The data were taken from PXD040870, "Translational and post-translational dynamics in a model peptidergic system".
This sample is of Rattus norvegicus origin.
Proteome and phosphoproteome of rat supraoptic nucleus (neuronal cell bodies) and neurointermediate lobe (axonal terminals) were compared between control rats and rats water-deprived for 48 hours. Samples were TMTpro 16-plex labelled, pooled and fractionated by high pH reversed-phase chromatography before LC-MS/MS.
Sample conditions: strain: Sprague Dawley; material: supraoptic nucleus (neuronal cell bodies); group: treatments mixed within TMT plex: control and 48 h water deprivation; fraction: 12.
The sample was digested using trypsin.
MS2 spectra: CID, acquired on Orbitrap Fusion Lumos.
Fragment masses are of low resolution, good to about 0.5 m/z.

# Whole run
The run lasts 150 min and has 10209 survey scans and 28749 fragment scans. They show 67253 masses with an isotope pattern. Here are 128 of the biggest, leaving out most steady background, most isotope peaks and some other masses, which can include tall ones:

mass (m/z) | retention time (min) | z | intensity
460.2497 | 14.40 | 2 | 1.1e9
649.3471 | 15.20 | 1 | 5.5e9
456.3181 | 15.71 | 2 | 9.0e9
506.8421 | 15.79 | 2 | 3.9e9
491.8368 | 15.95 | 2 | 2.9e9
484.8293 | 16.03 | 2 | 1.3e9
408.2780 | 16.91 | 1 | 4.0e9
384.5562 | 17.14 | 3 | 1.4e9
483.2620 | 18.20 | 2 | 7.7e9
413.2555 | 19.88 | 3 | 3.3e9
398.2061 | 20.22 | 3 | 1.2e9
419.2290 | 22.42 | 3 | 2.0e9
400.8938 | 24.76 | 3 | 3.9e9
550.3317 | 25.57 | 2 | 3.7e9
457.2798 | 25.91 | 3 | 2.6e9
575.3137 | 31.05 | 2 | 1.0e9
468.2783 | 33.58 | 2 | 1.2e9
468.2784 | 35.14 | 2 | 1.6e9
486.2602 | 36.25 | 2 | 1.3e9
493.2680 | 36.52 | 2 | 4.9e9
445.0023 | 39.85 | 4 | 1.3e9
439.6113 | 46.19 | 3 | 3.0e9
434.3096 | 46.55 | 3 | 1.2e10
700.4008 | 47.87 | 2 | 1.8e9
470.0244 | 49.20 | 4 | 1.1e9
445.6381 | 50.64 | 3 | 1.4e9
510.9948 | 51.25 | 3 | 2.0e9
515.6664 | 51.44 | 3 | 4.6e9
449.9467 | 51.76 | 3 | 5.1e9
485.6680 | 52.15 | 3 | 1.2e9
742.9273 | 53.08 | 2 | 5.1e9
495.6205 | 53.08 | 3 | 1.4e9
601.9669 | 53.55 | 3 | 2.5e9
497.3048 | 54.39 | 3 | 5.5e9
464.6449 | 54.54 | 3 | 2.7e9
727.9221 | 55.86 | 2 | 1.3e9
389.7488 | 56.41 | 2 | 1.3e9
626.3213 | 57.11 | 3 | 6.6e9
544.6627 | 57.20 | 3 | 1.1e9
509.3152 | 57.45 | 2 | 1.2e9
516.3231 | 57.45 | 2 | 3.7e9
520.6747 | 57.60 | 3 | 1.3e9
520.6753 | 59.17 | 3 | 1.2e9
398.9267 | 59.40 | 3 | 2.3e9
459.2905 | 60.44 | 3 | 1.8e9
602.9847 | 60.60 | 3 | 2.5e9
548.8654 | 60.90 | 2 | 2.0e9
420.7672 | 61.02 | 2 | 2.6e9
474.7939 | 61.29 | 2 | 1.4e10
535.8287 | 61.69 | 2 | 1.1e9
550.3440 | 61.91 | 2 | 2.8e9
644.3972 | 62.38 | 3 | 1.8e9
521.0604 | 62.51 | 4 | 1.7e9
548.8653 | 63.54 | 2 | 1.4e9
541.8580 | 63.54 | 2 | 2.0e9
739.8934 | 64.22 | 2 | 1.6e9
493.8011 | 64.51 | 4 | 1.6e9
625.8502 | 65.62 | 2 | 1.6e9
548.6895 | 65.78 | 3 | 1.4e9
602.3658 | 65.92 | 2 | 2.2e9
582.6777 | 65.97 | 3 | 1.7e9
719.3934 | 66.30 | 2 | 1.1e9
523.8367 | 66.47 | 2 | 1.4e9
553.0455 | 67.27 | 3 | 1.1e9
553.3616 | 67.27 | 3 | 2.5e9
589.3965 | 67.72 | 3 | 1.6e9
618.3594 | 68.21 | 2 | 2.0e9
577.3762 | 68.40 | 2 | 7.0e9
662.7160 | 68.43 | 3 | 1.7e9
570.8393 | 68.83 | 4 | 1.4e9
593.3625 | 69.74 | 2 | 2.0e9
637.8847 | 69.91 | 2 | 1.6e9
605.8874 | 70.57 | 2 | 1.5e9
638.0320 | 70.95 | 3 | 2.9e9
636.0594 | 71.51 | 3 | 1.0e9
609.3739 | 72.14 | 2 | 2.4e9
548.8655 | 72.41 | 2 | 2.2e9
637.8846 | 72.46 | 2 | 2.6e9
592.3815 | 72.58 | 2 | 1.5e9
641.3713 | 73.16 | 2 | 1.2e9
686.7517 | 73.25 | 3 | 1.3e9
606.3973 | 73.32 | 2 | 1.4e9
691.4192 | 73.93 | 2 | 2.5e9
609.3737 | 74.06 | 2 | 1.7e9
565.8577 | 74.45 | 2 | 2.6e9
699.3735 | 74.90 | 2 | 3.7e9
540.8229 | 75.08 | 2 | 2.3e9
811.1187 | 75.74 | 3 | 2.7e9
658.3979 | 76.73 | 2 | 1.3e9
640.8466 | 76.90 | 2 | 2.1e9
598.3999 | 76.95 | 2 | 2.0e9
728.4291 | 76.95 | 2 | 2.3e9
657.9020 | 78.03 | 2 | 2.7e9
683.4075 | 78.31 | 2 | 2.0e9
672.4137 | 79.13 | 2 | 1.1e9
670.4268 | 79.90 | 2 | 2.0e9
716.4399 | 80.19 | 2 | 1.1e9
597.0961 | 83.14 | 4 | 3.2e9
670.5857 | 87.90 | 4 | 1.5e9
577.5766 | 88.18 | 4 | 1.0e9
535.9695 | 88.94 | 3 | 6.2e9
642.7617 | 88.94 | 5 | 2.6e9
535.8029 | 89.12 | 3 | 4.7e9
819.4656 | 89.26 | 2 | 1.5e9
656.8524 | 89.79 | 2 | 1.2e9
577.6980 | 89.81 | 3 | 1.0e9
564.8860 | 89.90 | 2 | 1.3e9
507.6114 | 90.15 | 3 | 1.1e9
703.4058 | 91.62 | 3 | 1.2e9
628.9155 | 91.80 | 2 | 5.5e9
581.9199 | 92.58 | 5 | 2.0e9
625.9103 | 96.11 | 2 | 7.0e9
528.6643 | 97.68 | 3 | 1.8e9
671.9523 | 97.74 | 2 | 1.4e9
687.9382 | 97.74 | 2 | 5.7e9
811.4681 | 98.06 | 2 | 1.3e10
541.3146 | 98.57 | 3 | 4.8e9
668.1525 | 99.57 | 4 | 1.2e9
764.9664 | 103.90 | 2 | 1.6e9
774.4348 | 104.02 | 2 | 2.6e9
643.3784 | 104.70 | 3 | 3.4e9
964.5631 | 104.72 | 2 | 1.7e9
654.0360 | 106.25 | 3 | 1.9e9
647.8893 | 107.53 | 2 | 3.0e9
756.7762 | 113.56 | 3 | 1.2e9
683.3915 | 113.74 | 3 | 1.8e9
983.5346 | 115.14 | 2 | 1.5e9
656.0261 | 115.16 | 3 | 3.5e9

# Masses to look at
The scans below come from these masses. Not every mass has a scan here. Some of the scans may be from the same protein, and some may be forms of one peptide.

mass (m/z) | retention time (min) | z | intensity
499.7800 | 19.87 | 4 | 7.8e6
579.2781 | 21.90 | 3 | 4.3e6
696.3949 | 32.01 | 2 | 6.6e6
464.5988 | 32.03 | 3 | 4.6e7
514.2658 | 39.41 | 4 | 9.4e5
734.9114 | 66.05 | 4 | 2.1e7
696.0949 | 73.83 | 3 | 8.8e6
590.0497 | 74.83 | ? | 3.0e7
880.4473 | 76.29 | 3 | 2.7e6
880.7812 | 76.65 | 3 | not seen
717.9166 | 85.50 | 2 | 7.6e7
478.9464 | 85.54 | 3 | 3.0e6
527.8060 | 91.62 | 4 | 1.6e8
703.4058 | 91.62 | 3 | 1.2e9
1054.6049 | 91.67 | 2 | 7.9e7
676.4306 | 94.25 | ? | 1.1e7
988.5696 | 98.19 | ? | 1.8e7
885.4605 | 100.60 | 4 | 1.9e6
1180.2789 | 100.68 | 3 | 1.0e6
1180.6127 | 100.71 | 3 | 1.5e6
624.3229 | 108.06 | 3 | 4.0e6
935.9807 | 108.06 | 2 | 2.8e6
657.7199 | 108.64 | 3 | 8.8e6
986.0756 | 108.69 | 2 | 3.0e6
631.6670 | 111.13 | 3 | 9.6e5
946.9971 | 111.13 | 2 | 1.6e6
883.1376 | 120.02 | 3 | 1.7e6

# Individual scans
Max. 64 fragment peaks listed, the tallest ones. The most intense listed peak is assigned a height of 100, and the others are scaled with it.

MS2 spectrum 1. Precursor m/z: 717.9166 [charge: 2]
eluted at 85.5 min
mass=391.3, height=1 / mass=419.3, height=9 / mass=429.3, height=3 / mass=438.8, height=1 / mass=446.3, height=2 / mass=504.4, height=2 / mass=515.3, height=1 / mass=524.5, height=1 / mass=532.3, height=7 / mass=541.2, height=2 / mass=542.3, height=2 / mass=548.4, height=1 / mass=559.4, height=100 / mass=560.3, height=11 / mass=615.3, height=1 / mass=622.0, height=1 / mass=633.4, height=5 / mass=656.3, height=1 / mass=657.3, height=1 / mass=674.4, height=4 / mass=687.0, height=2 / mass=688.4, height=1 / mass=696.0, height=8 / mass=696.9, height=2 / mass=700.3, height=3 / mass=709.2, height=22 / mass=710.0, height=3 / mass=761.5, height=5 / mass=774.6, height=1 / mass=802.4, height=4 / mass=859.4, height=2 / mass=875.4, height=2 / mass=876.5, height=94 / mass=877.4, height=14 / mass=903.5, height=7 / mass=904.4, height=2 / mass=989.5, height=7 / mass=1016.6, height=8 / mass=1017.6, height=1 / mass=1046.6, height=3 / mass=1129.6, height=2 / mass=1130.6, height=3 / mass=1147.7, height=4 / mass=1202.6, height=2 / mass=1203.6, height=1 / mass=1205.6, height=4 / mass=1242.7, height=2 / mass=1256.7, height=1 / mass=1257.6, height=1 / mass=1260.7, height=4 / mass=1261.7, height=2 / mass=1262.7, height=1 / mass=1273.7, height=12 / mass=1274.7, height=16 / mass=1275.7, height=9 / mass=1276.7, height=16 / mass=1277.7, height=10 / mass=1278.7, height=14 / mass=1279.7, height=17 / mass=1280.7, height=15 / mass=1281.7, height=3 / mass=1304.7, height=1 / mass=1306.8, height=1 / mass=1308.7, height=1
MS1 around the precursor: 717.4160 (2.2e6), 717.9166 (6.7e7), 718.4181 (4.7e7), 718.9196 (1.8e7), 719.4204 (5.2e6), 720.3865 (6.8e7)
Proposed peptide: (tmtpro)-NLTQDLGTLR (near certain, 99%)
From: Glial fibrillary acidic protein (Gfap, P47819)
Annotated peaks: 446.3 [y4] | 559.4 [y5] | 674.4 [y6] | 802.4 [y7] | 903.5 [y8] | 1016.6 [y9] | 419.3 [b1] | 532.3 [b2] | 633.4 [b3] | 761.5 [b4] | 876.5 [b5] | 989.5 [b6] | 1046.6 [b7] | 1147.7 [b8] | 1260.7 [b9] | 429.3 [y4-NH3] | 542.3 [y5-NH3] | 859.4 [b5-NH3] | 1129.6 [b8-H2O] | 1130.6 [b8-NH3] | 1242.7 [b9-H2O] | 709.2 [precursor-H2O++] | 560.3 [y5 13C] | 877.4 [b5 13C] | 904.4 [y8 13C] | 1017.6 [y9 13C] | 1261.7 [b9 13C]

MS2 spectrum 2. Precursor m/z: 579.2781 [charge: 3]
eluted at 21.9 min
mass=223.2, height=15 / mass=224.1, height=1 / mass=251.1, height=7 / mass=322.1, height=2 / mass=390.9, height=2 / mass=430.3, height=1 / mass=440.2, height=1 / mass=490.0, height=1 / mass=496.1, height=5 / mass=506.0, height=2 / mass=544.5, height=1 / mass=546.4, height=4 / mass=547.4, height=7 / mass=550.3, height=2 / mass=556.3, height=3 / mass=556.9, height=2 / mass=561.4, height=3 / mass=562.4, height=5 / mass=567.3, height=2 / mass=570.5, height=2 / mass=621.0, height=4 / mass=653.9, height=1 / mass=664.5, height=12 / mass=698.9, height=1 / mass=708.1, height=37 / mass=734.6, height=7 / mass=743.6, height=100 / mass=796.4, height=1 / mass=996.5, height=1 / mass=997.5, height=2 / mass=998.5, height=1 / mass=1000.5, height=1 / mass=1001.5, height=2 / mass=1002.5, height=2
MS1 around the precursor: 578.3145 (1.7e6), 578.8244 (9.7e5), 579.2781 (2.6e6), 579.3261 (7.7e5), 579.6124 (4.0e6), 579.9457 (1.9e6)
Proposed peptide: SYASSETMVRGHGPTR (near certain, 99%)
From: Glial fibrillary acidic protein (Gfap, P47819)
Annotated peaks: 556.3 [y10++] | 621.0 [y11++] | 664.5 [y12++] | 708.1 [y13++] | 743.6 [y14++] | 251.1 [b2] | 322.1 [b3] | 547.4 [y10-H2O++] | 734.6 [y14-H2O++] | 223.2 [a2]

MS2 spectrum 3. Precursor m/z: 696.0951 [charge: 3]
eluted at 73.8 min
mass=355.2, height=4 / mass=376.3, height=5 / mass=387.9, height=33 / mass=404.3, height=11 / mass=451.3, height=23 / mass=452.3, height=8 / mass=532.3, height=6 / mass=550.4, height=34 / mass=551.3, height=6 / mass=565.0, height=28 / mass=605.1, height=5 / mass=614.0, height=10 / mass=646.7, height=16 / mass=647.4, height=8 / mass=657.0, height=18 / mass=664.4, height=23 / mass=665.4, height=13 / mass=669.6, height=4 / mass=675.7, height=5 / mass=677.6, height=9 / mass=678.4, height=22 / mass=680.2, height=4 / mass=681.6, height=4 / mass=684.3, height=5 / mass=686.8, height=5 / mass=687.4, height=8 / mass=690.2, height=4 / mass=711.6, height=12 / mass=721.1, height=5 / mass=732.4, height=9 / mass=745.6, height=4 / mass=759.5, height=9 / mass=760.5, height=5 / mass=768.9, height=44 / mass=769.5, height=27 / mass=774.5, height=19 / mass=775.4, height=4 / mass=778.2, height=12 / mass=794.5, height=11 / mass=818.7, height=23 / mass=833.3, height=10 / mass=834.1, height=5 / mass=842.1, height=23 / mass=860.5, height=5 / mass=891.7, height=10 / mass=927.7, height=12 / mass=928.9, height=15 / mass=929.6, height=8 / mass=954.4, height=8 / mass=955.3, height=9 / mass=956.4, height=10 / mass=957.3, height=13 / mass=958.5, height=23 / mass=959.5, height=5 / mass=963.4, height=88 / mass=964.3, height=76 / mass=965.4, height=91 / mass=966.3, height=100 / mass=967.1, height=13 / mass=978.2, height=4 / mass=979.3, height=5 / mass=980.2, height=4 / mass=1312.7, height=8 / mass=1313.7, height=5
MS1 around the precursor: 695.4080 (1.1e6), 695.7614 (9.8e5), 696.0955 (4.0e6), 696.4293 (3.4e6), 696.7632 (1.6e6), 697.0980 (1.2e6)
Proposed peptide: (tmtpro)-VQNITK(tmtpro)EDVK(tmtpro) (near certain, 99%)
From: Excitatory amino acid transporter 1 (Slc1a3, P24942)
Annotated peaks: 451.3 [y1] | 550.4 [y2] | 794.5 [y4] | 614.0 [y5++] | 664.4 [y6++] | 721.1 [y7++] | 778.2 [y8++] | 842.1 [y9++] | 404.3 [b1] | 532.3 [b2] | 759.5 [b4] | 860.5 [b5] | 711.6 [b7++] | 768.9 [b8++] | 818.7 [b9++] | 605.1 [y5-H2O++] | 376.3 [a1] | 690.2 [precursor-H2O+++] | 452.3 [y1 13C] | 551.3 [y2 13C] | 760.5 [b4 13C]

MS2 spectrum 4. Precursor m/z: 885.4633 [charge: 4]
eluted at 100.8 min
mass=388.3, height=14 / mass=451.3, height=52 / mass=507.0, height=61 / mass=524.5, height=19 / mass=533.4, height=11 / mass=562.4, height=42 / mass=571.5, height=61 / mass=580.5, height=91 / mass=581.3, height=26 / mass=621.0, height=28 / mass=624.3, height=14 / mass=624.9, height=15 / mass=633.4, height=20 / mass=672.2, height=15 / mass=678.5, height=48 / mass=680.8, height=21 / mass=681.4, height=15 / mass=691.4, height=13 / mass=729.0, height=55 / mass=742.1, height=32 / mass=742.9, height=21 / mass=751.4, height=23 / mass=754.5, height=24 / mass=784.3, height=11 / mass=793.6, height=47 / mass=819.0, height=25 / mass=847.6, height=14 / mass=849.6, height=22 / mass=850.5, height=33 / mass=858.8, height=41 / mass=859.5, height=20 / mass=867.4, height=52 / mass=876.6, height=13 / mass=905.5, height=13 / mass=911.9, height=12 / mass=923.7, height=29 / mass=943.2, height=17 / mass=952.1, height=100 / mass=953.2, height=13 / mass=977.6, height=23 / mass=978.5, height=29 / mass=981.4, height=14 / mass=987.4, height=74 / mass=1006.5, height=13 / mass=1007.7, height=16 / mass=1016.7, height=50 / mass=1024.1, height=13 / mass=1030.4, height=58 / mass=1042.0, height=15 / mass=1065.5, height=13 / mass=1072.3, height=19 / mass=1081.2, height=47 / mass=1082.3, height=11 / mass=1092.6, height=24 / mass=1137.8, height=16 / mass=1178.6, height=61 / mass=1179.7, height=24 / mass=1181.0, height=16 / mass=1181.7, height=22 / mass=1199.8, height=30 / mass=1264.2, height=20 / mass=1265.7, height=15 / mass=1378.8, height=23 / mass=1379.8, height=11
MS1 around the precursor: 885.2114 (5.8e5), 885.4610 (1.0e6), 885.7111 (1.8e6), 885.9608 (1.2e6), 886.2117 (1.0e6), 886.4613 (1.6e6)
Proposed peptide: (tmtpro)-ESTEVQSLSLEEGEMETDVEK(tmtpro)EK(tmtpro) (near certain, 99%)
From: A-kinase anchor protein 12 (Akap12, Q5QD51)
Annotated peaks: 451.3 [y1] | 580.5 [y2] | 507.0 [y3++] | 571.5 [y4++] | 621.0 [y5++] | 729.0 [y7++] | 793.6 [y8++] | 923.7 [y10++] | 952.1 [y11++] | 1016.7 [y12++] | 1081.2 [y13++] | 1137.8 [y14++] | 751.4 [b4] | 850.5 [b5] | 978.5 [b6] | 1065.5 [b7] | 1178.6 [b8] | 1265.7 [b9] | 1378.8 [b10] | 754.5 [b11++] | 819.0 [b12++] | 847.6 [b13++] | 911.9 [b14++] | 977.6 [b15++] | 1042.0 [b16++] | 1092.6 [b17++] | 1199.8 [b19++] | 1264.2 [b20++] | 562.4 [y2-H2O] | 1007.7 [y12-H2O++] | 678.5 [y6++ or y12+++] | 581.3 [y2 13C] | 1179.7 [b8 13C] | 1379.8 [b10 13C]

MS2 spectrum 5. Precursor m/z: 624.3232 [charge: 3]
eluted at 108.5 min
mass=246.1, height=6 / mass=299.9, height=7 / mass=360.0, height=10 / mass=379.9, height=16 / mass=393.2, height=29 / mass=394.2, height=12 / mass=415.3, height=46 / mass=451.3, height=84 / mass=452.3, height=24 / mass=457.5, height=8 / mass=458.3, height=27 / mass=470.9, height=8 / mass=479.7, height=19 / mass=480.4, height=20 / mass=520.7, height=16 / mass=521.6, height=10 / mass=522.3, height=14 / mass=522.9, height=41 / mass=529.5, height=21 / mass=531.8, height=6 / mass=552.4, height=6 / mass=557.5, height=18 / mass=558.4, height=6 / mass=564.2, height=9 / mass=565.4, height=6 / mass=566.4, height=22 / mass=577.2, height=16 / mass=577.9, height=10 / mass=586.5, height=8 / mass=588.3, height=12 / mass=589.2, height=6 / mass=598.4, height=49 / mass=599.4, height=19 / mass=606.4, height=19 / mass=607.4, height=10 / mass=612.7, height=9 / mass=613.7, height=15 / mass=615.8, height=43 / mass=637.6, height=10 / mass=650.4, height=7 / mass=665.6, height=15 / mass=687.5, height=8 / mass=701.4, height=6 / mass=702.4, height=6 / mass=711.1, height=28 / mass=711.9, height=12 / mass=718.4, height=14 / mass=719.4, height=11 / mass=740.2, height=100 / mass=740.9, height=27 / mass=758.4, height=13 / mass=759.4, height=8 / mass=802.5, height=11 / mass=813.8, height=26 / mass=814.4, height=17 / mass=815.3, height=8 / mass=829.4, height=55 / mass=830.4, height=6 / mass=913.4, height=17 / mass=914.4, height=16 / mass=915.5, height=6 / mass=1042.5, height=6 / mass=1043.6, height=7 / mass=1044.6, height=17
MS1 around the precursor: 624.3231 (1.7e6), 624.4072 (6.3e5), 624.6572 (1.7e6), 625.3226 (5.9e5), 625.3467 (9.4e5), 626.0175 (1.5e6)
Proposed peptide: NMFPPNLVEAC(cam)FK(tmtpro) (near certain, 99%)
From: Excitatory amino acid transporter 1 (Slc1a3, P24942) (or a close relative)
Annotated peaks: 451.3 [y1] | 598.4 [y2] | 299.9 [y2++] | 758.4 [y3] | 379.9 [y3++] | 829.4 [y4] | 415.3 [y4++] | 479.7 [y5++] | 529.5 [y6++] | 740.2 [y10++] | 813.8 [y11++] | 246.1 [b2] | 393.2 [b3] | 701.4 [b6] | 814.4 [b7] | 913.4 [b8] | 457.5 [b8++] | 1042.5 [b9] | 557.5 [b10++] | 637.6 [b11++] | 711.1 [b12++] | 452.3 [y1 13C] | 599.4 [y2 13C] | 815.3 [b7 13C] | 830.4 [y4 13C]

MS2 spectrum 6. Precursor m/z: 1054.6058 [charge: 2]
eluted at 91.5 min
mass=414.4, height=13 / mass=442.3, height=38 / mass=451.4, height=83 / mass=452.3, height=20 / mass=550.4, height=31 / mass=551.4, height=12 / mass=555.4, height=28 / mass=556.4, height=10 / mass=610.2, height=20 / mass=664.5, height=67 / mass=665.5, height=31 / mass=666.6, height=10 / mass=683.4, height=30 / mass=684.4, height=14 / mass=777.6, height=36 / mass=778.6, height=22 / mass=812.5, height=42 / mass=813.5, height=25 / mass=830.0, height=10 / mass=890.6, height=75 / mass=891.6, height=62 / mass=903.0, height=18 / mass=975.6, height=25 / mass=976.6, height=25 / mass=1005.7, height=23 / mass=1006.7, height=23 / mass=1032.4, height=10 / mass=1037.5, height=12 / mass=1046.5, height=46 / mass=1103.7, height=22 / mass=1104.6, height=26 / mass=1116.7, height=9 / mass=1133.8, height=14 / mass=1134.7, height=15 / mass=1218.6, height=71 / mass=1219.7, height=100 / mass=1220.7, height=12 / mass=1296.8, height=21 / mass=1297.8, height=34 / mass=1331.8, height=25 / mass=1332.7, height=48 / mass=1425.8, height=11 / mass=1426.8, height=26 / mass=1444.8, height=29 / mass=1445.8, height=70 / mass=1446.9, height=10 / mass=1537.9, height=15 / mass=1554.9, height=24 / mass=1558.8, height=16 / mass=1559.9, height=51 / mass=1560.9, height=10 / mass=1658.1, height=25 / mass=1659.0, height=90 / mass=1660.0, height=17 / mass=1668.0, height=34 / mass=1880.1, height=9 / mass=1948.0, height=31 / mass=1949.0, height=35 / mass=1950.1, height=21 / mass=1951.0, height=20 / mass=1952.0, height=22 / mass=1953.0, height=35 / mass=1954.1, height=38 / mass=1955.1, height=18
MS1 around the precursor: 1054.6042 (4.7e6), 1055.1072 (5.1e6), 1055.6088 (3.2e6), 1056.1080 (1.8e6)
Proposed peptide: (tmtpro)-HLQEYQDLLNVK(tmtpro) (near certain, 99%)
From: Glial fibrillary acidic protein (Gfap, P47819)
Annotated peaks: 451.4 [y1] | 550.4 [y2] | 664.5 [y3] | 777.6 [y4] | 890.6 [y5] | 1005.7 [y6] | 1133.8 [y7] | 1296.8 [y8] | 1425.8 [y9] | 442.3 [b1] | 555.4 [b2] | 683.4 [b3] | 812.5 [b4] | 975.6 [b5] | 1103.7 [b6] | 1218.6 [b7] | 1331.8 [b8] | 1444.8 [b9] | 1558.8 [b10] | 1116.7 [y7-NH3] | 1426.8 [b9-H2O] | 414.4 [a1] | 1046.5 [precursor-NH3++] | 452.3 [y1 13C] | 551.4 [y2 13C] | 556.4 [b2 13C] | 665.5 [y3 13C] | 684.4 [b3 13C] | 778.6 [y4 13C] | 813.5 [b4 13C]

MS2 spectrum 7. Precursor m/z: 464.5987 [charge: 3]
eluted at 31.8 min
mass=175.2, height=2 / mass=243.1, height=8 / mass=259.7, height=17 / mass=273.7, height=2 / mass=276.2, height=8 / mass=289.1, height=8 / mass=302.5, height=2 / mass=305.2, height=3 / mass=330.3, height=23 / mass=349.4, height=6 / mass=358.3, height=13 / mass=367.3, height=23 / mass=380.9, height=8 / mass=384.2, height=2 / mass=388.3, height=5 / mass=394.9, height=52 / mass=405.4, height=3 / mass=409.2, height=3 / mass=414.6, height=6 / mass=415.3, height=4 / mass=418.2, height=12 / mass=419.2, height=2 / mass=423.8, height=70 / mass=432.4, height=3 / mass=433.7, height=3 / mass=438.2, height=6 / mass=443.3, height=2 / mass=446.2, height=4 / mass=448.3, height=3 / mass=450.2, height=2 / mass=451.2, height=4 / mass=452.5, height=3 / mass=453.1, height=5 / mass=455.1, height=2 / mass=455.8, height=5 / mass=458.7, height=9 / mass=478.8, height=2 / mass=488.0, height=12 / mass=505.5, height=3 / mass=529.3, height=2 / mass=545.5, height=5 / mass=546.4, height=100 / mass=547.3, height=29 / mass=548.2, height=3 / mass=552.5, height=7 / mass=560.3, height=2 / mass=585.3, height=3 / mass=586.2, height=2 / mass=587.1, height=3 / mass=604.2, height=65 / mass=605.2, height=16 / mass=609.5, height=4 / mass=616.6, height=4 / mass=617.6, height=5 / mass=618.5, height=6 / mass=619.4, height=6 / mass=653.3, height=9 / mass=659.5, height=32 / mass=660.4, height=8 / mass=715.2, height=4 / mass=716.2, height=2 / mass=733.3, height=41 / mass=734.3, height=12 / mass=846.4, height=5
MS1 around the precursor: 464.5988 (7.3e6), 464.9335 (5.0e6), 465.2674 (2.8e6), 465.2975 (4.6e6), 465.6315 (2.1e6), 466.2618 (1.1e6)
Proposed peptide: K(tmtpro)LLEGEENR (very likely, 90%)
From: Glial fibrillary acidic protein (Gfap, P47819)
Annotated peaks: 175.2 [y1] | 289.1 [y2] | 418.2 [y3] | 604.2 [y5] | 733.3 [y6] | 367.3 [y6++] | 846.4 [y7] | 546.4 [b2] | 659.5 [b3] | 330.3 [b3++] | 394.9 [b4++] | 488.0 [b6++] | 552.5 [b7++] | 358.3 [y6-H2O++] | 423.8 [y7++ or b5++] | 458.7 [precursor-H2O+++] | 419.2 [y3 13C] | 605.2 [y5 13C] | 660.4 [b3 13C] | 734.3 [y6 13C]

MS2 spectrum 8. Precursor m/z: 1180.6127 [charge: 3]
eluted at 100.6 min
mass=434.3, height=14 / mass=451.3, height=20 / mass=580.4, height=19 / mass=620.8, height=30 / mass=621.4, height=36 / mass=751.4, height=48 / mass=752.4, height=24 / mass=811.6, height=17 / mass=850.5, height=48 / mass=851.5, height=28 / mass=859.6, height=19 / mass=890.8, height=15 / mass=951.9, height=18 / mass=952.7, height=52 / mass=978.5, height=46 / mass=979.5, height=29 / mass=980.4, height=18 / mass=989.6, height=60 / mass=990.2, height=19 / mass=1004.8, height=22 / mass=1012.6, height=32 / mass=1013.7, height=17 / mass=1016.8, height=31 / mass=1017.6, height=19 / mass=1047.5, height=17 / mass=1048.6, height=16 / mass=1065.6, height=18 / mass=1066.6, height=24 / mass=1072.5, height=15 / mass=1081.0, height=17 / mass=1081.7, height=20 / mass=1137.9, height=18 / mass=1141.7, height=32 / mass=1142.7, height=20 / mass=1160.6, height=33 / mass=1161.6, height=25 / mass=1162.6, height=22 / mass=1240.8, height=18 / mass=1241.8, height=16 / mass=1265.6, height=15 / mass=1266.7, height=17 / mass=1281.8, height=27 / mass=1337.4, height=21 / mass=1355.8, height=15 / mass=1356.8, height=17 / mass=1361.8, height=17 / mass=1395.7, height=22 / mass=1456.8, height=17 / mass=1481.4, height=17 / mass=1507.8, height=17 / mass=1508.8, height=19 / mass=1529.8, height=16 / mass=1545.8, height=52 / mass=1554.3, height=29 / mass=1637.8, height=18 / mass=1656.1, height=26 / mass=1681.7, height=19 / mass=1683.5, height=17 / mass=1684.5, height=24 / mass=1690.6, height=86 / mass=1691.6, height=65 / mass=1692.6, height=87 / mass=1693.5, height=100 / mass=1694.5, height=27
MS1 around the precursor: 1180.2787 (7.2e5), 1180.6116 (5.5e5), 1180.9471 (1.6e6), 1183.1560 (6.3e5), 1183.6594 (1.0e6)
Proposed peptide: (tmtpro)-ESTEVQSLSLEEGEMETDVEK(tmtpro)EK(tmtpro) isolated at M+1 (near certain, 99%)
From: A-kinase anchor protein 12 (Akap12, Q5QD51)
Annotated peaks: 451.3 [y1] | 580.4 [y2] | 1012.6 [y3] | 1141.7 [y4] | 1240.8 [y5] | 620.8 [y5++] | 1355.8 [y6] | 1456.8 [y7] | 951.9 [y11++] | 1016.8 [y12++] | 1081.0 [y13++] | 1137.9 [y14++] | 434.3 [b1] | 751.4 [b4] | 850.5 [b5] | 978.5 [b6] | 1065.6 [b7] | 1265.6 [b9] | 1507.8 [b11] | 1047.5 [b7-H2O] | 1160.6 [b8-H2O] | 1361.8 [b10-NH3] | 752.4 [b4 13C] | 851.5 [b5 13C] | 979.5 [b6 13C] | 1013.7 [y3 13C] | 1142.7 [y4 13C] | 1241.8 [y5 13C] | 1508.8 [b11 13C]

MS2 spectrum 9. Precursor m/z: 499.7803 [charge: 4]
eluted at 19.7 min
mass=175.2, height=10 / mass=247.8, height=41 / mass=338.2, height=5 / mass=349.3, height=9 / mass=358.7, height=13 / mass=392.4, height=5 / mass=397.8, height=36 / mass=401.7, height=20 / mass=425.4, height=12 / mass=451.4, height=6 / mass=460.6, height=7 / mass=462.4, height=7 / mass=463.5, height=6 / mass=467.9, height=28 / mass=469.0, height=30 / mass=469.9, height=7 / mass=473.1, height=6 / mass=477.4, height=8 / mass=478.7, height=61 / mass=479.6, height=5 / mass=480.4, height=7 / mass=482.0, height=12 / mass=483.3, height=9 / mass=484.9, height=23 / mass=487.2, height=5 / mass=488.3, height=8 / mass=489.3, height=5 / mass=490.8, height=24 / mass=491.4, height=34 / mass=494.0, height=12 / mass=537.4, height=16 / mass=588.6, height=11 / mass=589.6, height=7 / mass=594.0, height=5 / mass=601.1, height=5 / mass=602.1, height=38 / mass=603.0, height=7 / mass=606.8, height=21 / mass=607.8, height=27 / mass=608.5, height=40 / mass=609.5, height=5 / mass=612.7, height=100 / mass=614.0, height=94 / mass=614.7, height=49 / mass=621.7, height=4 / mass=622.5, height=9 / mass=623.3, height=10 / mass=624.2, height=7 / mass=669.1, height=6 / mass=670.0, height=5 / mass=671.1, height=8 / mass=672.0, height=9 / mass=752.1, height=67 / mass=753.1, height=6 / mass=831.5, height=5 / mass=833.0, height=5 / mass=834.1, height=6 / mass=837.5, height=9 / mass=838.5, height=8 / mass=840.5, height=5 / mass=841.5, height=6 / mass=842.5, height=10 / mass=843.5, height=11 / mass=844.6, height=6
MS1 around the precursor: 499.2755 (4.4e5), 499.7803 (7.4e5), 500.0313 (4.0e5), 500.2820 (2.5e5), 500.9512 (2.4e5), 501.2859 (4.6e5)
Proposed peptide: (tmtpro)-QAK(tmtpro)HEANDYRR (likely, 80%)
From: Glial fibrillary acidic protein (Gfap, P47819), if the peptide is right
Annotated peaks: 175.2 [y1] | 247.8 [y3++] | 397.8 [y6++] | 462.4 [y7++] | 469.0 [b3++] | 537.4 [b4++] | 602.1 [b5++] | 425.4 [b6+++] | 752.1 [b8++]

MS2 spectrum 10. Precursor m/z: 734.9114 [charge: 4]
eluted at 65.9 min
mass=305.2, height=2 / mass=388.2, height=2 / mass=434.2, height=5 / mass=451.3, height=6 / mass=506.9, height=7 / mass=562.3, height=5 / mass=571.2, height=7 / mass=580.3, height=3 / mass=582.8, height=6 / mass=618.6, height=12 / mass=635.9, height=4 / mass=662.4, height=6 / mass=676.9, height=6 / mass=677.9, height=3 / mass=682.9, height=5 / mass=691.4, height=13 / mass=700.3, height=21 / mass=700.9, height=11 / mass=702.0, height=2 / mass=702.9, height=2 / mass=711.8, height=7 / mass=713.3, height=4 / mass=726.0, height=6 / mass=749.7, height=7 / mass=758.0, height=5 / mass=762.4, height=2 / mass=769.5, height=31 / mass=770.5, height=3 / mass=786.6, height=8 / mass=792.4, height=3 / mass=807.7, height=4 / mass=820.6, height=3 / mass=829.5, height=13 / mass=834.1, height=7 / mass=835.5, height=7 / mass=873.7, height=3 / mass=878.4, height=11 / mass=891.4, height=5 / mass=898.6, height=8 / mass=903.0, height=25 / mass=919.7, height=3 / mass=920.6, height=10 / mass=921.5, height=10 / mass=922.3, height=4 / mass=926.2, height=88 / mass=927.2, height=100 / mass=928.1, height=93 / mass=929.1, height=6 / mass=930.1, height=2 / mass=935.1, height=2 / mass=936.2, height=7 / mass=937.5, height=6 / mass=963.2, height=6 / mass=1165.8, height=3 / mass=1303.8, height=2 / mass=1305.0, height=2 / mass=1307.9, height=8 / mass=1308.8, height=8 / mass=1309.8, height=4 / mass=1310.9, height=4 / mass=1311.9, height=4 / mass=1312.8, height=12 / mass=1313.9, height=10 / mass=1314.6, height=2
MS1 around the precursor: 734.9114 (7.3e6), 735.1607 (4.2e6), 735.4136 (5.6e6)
Proposed peptide: (tmtpro)-EQEAEK(tmtpro)VDEEEK(tmtpro)EK(tmtpro) (near certain, 99%)
From: A-kinase anchor protein 12 (Akap12, Q5QD51)
Annotated peaks: 451.3 [y1] | 580.3 [y2] | 506.9 [y3++] | 635.9 [y5++] | 700.3 [y6++] | 758.0 [y7++] | 434.2 [b1] | 691.4 [b3] | 762.4 [b4] | 891.4 [b5] | 662.4 [b6++] | 769.5 [b8++] | 834.1 [b9++] | 898.6 [b10++] | 963.2 [b11++]

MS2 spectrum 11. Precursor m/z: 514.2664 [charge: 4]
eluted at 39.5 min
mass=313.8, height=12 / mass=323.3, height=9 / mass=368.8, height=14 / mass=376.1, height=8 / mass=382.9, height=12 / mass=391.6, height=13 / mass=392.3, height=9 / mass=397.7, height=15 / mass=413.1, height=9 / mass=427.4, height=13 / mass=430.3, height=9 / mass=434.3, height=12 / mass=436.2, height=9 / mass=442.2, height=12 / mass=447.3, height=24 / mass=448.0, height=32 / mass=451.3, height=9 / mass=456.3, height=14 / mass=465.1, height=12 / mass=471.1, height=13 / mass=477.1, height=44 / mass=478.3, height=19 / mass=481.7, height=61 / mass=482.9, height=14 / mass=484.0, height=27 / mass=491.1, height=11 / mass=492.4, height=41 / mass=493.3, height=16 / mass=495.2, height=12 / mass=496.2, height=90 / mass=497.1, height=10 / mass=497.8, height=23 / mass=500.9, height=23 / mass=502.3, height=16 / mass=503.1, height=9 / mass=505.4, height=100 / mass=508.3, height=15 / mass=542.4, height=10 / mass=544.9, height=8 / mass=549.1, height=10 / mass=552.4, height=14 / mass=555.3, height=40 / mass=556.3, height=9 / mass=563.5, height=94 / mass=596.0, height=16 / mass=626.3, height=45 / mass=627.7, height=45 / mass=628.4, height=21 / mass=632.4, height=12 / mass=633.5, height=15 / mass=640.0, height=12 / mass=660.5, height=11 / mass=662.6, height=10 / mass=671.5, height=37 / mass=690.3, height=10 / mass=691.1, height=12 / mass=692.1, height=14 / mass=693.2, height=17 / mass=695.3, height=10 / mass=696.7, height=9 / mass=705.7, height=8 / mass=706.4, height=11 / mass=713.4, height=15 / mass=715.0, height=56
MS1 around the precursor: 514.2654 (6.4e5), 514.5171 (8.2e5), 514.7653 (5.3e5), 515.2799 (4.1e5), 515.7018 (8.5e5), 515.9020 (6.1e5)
Proposed peptide: (tmtpro)-SYASSETMVR(me)GHGPTR (likely, 80%)
From: Glial fibrillary acidic protein (Gfap, P47819), if the peptide is right
Annotated peaks: 430.3 [y4] | 447.3 [y8++] | 563.5 [y10++] | 671.5 [y12++] | 715.0 [y13++] | 477.1 [y13+++] | 392.3 [b1] | 555.3 [b2] | 626.3 [b3] | 713.4 [b4] | 627.7 [y11++ or b15+++] | 556.3 [b2 13C]

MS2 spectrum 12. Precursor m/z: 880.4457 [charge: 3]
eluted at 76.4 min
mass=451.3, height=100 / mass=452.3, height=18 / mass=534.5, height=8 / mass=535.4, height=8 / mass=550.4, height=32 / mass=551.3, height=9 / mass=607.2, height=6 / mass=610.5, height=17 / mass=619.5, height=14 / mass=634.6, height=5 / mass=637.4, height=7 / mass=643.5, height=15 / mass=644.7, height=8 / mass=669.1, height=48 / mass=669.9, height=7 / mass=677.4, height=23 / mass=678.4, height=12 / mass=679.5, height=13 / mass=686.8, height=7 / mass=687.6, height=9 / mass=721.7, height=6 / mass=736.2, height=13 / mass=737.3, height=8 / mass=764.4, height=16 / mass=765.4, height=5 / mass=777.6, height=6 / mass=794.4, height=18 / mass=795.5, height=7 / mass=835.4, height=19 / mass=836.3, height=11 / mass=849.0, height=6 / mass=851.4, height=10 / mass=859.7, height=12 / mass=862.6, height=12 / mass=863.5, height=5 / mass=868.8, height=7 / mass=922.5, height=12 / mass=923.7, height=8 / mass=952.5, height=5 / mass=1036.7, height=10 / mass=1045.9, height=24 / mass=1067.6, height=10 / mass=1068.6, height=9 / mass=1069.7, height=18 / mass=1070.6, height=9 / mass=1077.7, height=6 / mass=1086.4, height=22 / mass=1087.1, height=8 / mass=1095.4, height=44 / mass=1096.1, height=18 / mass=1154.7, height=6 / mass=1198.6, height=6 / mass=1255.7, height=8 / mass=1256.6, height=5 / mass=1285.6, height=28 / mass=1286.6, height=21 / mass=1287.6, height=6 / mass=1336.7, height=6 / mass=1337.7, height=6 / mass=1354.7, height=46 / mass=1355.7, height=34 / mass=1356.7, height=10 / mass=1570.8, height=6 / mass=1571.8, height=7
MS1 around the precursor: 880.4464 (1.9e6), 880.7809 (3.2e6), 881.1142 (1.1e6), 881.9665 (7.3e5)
Proposed peptide: (tmtpro)-SATLSSTDSTVSEM(ox)QDEVK(tmtpro) (near certain, 99%)
From: A-kinase anchor protein 12 (Akap12, Q5QD51)
Annotated peaks: 451.3 [y1] | 550.4 [y2] | 679.5 [y3] | 794.4 [y4] | 922.5 [y5] | 1198.6 [y7] | 1285.6 [y8] | 643.5 [y8++] | 677.4 [b4] | 764.4 [b5] | 952.5 [b7] | 1067.6 [b8] | 1154.7 [b9] | 1255.7 [b10] | 1354.7 [b11] | 721.7 [b12++] | 1570.8 [b13] | 859.7 [b14++] | 1045.9 [b17++] | 1095.4 [b18++] | 835.4 [y12-H2O++] | 619.5 [b10-H2O++] | 1336.7 [b11-H2O] | 669.1 [b11-H2O++] | 1036.7 [b17-H2O++] | 452.3 [y1 13C] | 551.3 [y2 13C] | 678.4 [b4 13C] | 765.4 [b5 13C] | 795.5 [y4 13C] | 1256.6 [b10 13C] | 1286.6 [y8 13C] | 1337.7 [b11-H2O 13C] | 1355.7 [b11 13C] | 1571.8 [b13 13C]

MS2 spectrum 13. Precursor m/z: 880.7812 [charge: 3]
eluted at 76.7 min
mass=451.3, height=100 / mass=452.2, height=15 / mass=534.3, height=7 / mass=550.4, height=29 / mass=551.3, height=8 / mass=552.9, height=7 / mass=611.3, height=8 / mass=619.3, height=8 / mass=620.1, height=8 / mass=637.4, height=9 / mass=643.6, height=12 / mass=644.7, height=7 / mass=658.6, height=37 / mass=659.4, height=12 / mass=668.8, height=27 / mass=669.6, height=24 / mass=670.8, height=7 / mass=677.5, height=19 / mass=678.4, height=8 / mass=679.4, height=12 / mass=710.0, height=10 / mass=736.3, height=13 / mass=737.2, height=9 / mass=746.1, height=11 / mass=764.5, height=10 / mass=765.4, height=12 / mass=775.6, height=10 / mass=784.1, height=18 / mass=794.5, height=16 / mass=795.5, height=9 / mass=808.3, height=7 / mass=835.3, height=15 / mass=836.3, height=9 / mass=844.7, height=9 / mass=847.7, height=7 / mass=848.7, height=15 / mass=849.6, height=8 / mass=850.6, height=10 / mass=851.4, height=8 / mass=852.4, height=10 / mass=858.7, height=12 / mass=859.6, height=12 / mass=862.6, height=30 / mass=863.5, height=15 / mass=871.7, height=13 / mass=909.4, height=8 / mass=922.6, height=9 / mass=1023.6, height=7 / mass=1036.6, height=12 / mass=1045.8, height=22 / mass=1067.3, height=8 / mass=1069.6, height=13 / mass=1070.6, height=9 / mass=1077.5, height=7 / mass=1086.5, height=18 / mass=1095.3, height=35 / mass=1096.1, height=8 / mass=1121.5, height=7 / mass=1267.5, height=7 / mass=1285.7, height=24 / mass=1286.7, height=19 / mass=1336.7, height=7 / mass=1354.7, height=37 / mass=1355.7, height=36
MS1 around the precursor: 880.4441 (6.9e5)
Proposed peptide: (tmtpro)-SATLSSTDSTVSEM(ox)QDEVK(tmtpro) isolated at M+1 (near certain, 99%)
From: A-kinase anchor protein 12 (Akap12, Q5QD51)
Annotated peaks: 451.3 [y1] | 550.4 [y2] | 679.4 [y3] | 794.5 [y4] | 922.6 [y5] | 1069.6 [y6] | 1285.7 [y8] | 643.6 [y8++] | 844.7 [y12++] | 677.5 [b4] | 764.5 [b5] | 534.3 [b8++] | 1354.7 [b11] | 859.6 [b14++] | 1045.8 [b17++] | 1095.3 [b18++] | 619.3 [b10-H2O++] | 1336.7 [b11-H2O] | 668.8 [b11-H2O++] | 850.6 [b14-H2O++] | 1036.6 [b17-H2O++] | 452.2 [y1 13C] | 551.3 [y2 13C] | 678.4 [b4 13C] | 795.5 [y4 13C] | 1070.6 [y6 13C] | 1286.7 [y8 13C] | 1355.7 [b11 13C]

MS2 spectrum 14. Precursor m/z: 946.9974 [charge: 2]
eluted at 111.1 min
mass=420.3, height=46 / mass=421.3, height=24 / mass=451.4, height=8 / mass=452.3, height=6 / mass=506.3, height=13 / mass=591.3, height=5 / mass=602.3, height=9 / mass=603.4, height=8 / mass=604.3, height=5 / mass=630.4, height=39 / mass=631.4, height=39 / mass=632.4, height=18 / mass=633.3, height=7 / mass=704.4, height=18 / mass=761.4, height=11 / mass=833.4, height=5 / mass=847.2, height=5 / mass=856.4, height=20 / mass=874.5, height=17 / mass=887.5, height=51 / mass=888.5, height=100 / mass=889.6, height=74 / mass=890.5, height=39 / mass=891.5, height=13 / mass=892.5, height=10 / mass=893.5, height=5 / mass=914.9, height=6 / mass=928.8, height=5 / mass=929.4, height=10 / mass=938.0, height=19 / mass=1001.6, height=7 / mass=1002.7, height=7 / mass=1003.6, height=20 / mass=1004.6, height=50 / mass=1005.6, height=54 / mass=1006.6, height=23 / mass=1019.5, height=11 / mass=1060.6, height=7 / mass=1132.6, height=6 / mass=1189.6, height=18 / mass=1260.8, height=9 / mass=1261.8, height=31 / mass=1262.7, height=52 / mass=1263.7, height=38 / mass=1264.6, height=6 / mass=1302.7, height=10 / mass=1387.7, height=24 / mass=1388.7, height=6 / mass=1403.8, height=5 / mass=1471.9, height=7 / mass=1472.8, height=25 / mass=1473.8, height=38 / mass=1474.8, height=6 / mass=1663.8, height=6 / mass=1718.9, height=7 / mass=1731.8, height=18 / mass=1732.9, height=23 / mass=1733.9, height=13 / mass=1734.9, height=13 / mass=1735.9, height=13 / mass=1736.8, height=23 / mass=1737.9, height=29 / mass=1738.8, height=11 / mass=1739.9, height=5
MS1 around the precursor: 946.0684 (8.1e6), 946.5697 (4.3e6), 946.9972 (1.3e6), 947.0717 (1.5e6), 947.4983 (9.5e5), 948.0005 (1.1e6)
Proposed peptide: (tmtpro)-GGSPSALWEITWER (very likely, 90%)
From: Golgi brefeldin A resistant guanine nucleotide exchange factor 1 (Gbf1, F1M8X9)
Annotated peaks: 591.3 [y4] | 704.4 [y5] | 833.4 [y6] | 1019.5 [y7] | 1132.6 [y8] | 602.3 [y9++] | 1387.7 [y11] | 506.3 [b3] | 761.4 [b6] | 874.5 [b7] | 1060.6 [b8] | 1189.6 [b9] | 1302.7 [b10] | 1403.8 [b11] | 1718.9 [b13] | 1001.6 [y7-H2O] | 856.4 [b7-H2O] | 938.0 [precursor-H2O++] | 1388.7 [y11 13C]

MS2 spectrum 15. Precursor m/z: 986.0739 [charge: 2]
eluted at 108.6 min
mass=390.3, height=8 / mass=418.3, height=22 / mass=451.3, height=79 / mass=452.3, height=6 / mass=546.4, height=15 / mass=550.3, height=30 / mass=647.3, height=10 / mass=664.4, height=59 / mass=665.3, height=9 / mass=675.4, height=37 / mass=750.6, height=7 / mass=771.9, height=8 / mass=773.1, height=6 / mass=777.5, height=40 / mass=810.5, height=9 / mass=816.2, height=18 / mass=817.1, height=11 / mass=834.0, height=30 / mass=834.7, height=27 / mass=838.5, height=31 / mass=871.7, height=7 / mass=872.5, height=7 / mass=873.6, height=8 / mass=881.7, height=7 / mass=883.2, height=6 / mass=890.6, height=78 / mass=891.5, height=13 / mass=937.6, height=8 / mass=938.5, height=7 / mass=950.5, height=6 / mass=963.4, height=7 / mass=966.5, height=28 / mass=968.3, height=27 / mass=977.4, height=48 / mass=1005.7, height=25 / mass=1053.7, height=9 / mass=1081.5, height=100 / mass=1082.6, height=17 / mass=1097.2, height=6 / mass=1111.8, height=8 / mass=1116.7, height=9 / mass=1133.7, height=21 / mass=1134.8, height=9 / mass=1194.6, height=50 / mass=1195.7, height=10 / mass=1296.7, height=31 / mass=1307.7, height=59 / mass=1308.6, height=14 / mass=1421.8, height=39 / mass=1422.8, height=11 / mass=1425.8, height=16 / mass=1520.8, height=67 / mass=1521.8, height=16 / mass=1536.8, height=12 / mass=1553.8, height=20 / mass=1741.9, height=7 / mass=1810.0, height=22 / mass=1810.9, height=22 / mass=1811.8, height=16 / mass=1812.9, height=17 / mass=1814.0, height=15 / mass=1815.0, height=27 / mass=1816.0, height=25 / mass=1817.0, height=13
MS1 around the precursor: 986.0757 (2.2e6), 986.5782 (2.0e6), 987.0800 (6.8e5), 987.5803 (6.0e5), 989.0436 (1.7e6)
Against scan 6, this peptide measures about 137.06 Da lighter. The peaks in common include that scan's y2, y3, y4, y5, y6, y7, y8 and y9. Moved by the same mass: scan 6's b2 to 418.3 (b1 here), b3 to 546.4 (b2 here), b4 to 675.4 (b3 here), b5 to 838.5 (b4 here), b6 to 966.5 (b5 here).
Proposed peptide: (tmtpro)-LQEYQDLLNVK(tmtpro) (near certain, 99%)
From: Glial fibrillary acidic protein (Gfap, P47819)
Annotated peaks: 451.3 [y1] | 550.3 [y2] | 664.4 [y3] | 777.5 [y4] | 890.6 [y5] | 1005.7 [y6] | 1133.7 [y7] | 1296.7 [y8] | 1425.8 [y9] | 1553.8 [y10] | 418.3 [b1] | 546.4 [b2] | 675.4 [b3] | 838.5 [b4] | 966.5 [b5] | 1081.5 [b6] | 1194.6 [b7] | 1307.7 [b8] | 1421.8 [b9] | 1520.8 [b10] | 873.6 [y5-NH3] | 1116.7 [y7-NH3] | 1536.8 [y10-NH3] | 390.3 [a1] | 810.5 [a4] | 647.3 [a3 or y3-NH3] | 977.4 [precursor-H2O++] | 452.3 [y1 13C] | 665.3 [y3 13C] | 891.5 [y5 13C] | 1082.6 [b6 13C] | 1134.8 [y7 13C] | 1195.7 [b7 13C] | 1308.6 [b8 13C] | 1422.8 [b9 13C] | 1521.8 [b10 13C]

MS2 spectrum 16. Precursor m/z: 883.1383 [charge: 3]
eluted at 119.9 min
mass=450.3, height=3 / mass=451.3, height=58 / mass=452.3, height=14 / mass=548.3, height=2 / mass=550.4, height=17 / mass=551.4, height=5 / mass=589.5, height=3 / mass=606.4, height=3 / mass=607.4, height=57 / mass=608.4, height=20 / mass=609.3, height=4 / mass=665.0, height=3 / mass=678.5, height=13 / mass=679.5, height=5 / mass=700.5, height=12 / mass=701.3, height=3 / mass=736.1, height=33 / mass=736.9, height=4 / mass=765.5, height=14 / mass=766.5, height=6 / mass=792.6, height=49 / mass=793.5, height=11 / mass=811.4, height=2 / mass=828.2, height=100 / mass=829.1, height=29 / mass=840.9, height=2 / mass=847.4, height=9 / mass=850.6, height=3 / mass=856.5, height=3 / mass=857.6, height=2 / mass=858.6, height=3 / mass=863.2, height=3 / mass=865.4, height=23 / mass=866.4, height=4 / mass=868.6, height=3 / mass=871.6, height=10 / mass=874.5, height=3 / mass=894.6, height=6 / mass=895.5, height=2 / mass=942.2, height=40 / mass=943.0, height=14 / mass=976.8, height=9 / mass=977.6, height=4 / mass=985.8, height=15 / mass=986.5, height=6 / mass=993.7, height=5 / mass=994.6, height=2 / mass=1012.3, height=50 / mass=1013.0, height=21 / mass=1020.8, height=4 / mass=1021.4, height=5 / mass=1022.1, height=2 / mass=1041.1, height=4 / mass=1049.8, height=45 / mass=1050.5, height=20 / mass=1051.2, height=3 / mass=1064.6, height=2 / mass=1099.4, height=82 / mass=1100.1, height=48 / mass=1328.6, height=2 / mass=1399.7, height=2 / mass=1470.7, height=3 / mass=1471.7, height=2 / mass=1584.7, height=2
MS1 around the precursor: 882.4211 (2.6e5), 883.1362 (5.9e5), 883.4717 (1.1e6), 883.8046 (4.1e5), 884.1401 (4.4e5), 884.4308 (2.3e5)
Proposed peptide: (tmtpro)-SGGM(ox)GSASEMLAALAVESAGVK(tmtpro) (toss-up, 60%) / (tmtpro)-SGGMGSASEM(ox)LAALAVESAGVK(tmtpro) (long shot, 35%)
From: A-kinase anchor protein 12 (Akap12, Q5QD51)
Annotated peaks, assuming the first: 451.3 [y1] | 550.4 [y2] | 607.4 [y3] | 678.5 [y4] | 765.5 [y5] | 894.6 [y6] | 993.7 [y7] | 1064.6 [y8] | 847.4 [y14++] | 1100.1 [y20++] | 1328.6 [b11] | 665.0 [b11++] | 1399.7 [b12] | 700.5 [b12++] | 1470.7 [b13] | 736.1 [b13++] | 792.6 [b14++] | 828.2 [b15++] | 942.2 [b17++] | 985.8 [b18++] | 1049.8 [b20++] | 1099.4 [b21++] | 976.8 [b18-H2O++] | 1012.3 [b19-H2O++] | 452.3 [y1 13C] | 551.4 [y2 13C] | 608.4 [y3 13C] | 679.5 [y4 13C] | 766.5 [y5 13C] | 895.5 [y6 13C] | 994.6 [y7 13C] | 1471.7 [b13 13C]

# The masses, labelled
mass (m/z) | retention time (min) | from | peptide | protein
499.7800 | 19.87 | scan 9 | (tmtpro)-QAK(tmtpro)HEANDYRR (uncertain) | Gfap, if the peptide is right
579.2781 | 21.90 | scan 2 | SYASSETMVRGHGPTR | Gfap
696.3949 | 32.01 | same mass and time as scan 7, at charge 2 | K(tmtpro)LLEGEENR | Gfap
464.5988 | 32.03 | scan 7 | K(tmtpro)LLEGEENR | Gfap
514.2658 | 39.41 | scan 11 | (tmtpro)-SYASSETMVR(me)GHGPTR (uncertain) | Gfap, if the peptide is right
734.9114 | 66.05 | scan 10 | (tmtpro)-EQEAEK(tmtpro)VDEEEK(tmtpro)EK(tmtpro) | Akap12
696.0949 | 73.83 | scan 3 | (tmtpro)-VQNITK(tmtpro)EDVK(tmtpro) | Slc1a3
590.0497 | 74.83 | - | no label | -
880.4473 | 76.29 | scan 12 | (tmtpro)-SATLSSTDSTVSEM(ox)QDEVK(tmtpro) | Akap12
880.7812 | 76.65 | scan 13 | (tmtpro)-SATLSSTDSTVSEM(ox)QDEVK(tmtpro) isolated at M+1 | Akap12
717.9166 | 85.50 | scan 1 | (tmtpro)-NLTQDLGTLR | Gfap
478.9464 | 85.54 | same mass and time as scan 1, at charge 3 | (tmtpro)-NLTQDLGTLR | Gfap
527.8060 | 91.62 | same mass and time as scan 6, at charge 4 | (tmtpro)-HLQEYQDLLNVK(tmtpro) | Gfap
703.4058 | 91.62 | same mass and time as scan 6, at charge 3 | (tmtpro)-HLQEYQDLLNVK(tmtpro) | Gfap
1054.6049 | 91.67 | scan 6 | (tmtpro)-HLQEYQDLLNVK(tmtpro) | Gfap
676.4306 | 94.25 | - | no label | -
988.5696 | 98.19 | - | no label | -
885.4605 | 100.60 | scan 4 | (tmtpro)-ESTEVQSLSLEEGEMETDVEK(tmtpro)EK(tmtpro) | Akap12
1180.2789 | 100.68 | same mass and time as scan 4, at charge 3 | (tmtpro)-ESTEVQSLSLEEGEMETDVEK(tmtpro)EK(tmtpro) | Akap12
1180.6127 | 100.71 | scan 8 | (tmtpro)-ESTEVQSLSLEEGEMETDVEK(tmtpro)EK(tmtpro) isolated at M+1 | Akap12
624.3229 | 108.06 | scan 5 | NMFPPNLVEAC(cam)FK(tmtpro) | Slc1a3 (or a close relative)
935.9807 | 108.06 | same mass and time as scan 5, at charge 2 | NMFPPNLVEAC(cam)FK(tmtpro) | Slc1a3 (or a close relative)
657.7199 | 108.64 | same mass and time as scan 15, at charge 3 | (tmtpro)-LQEYQDLLNVK(tmtpro) | Gfap
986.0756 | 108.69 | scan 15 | (tmtpro)-LQEYQDLLNVK(tmtpro) | Gfap
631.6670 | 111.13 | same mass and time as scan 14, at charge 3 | (tmtpro)-GGSPSALWEITWER | Gbf1
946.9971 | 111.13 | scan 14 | (tmtpro)-GGSPSALWEITWER | Gbf1
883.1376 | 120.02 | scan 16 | (tmtpro)-SGGM(ox)GSASEMLAALAVESAGVK(tmtpro) (site uncertain) | Akap12

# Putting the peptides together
- Scans 1, 2, 6, 7 and 15: 5 peptides of Glial fibrillary acidic protein (Gfap, P47819). These scans cover residues 12-27, 141-150, 343-354 and 366-374 of its 430 residues. Scans 9 and 11 may belong here too.
- Scans 3 and 5: 2 peptides of Excitatory amino acid transporter 1 (Slc1a3, P24942). These scans cover residues 33-42 and 176-188 of its 543 residues. 1 of the peptides could also come from a close relative.
- Scans 4, 8, 10, 12, 13 and 16: 4 peptides of A-kinase anchor protein 12 (Akap12, Q5QD51). These scans cover residues 317-330, 627-645, 1281-1303 and 1575-1596 of its 1687 residues.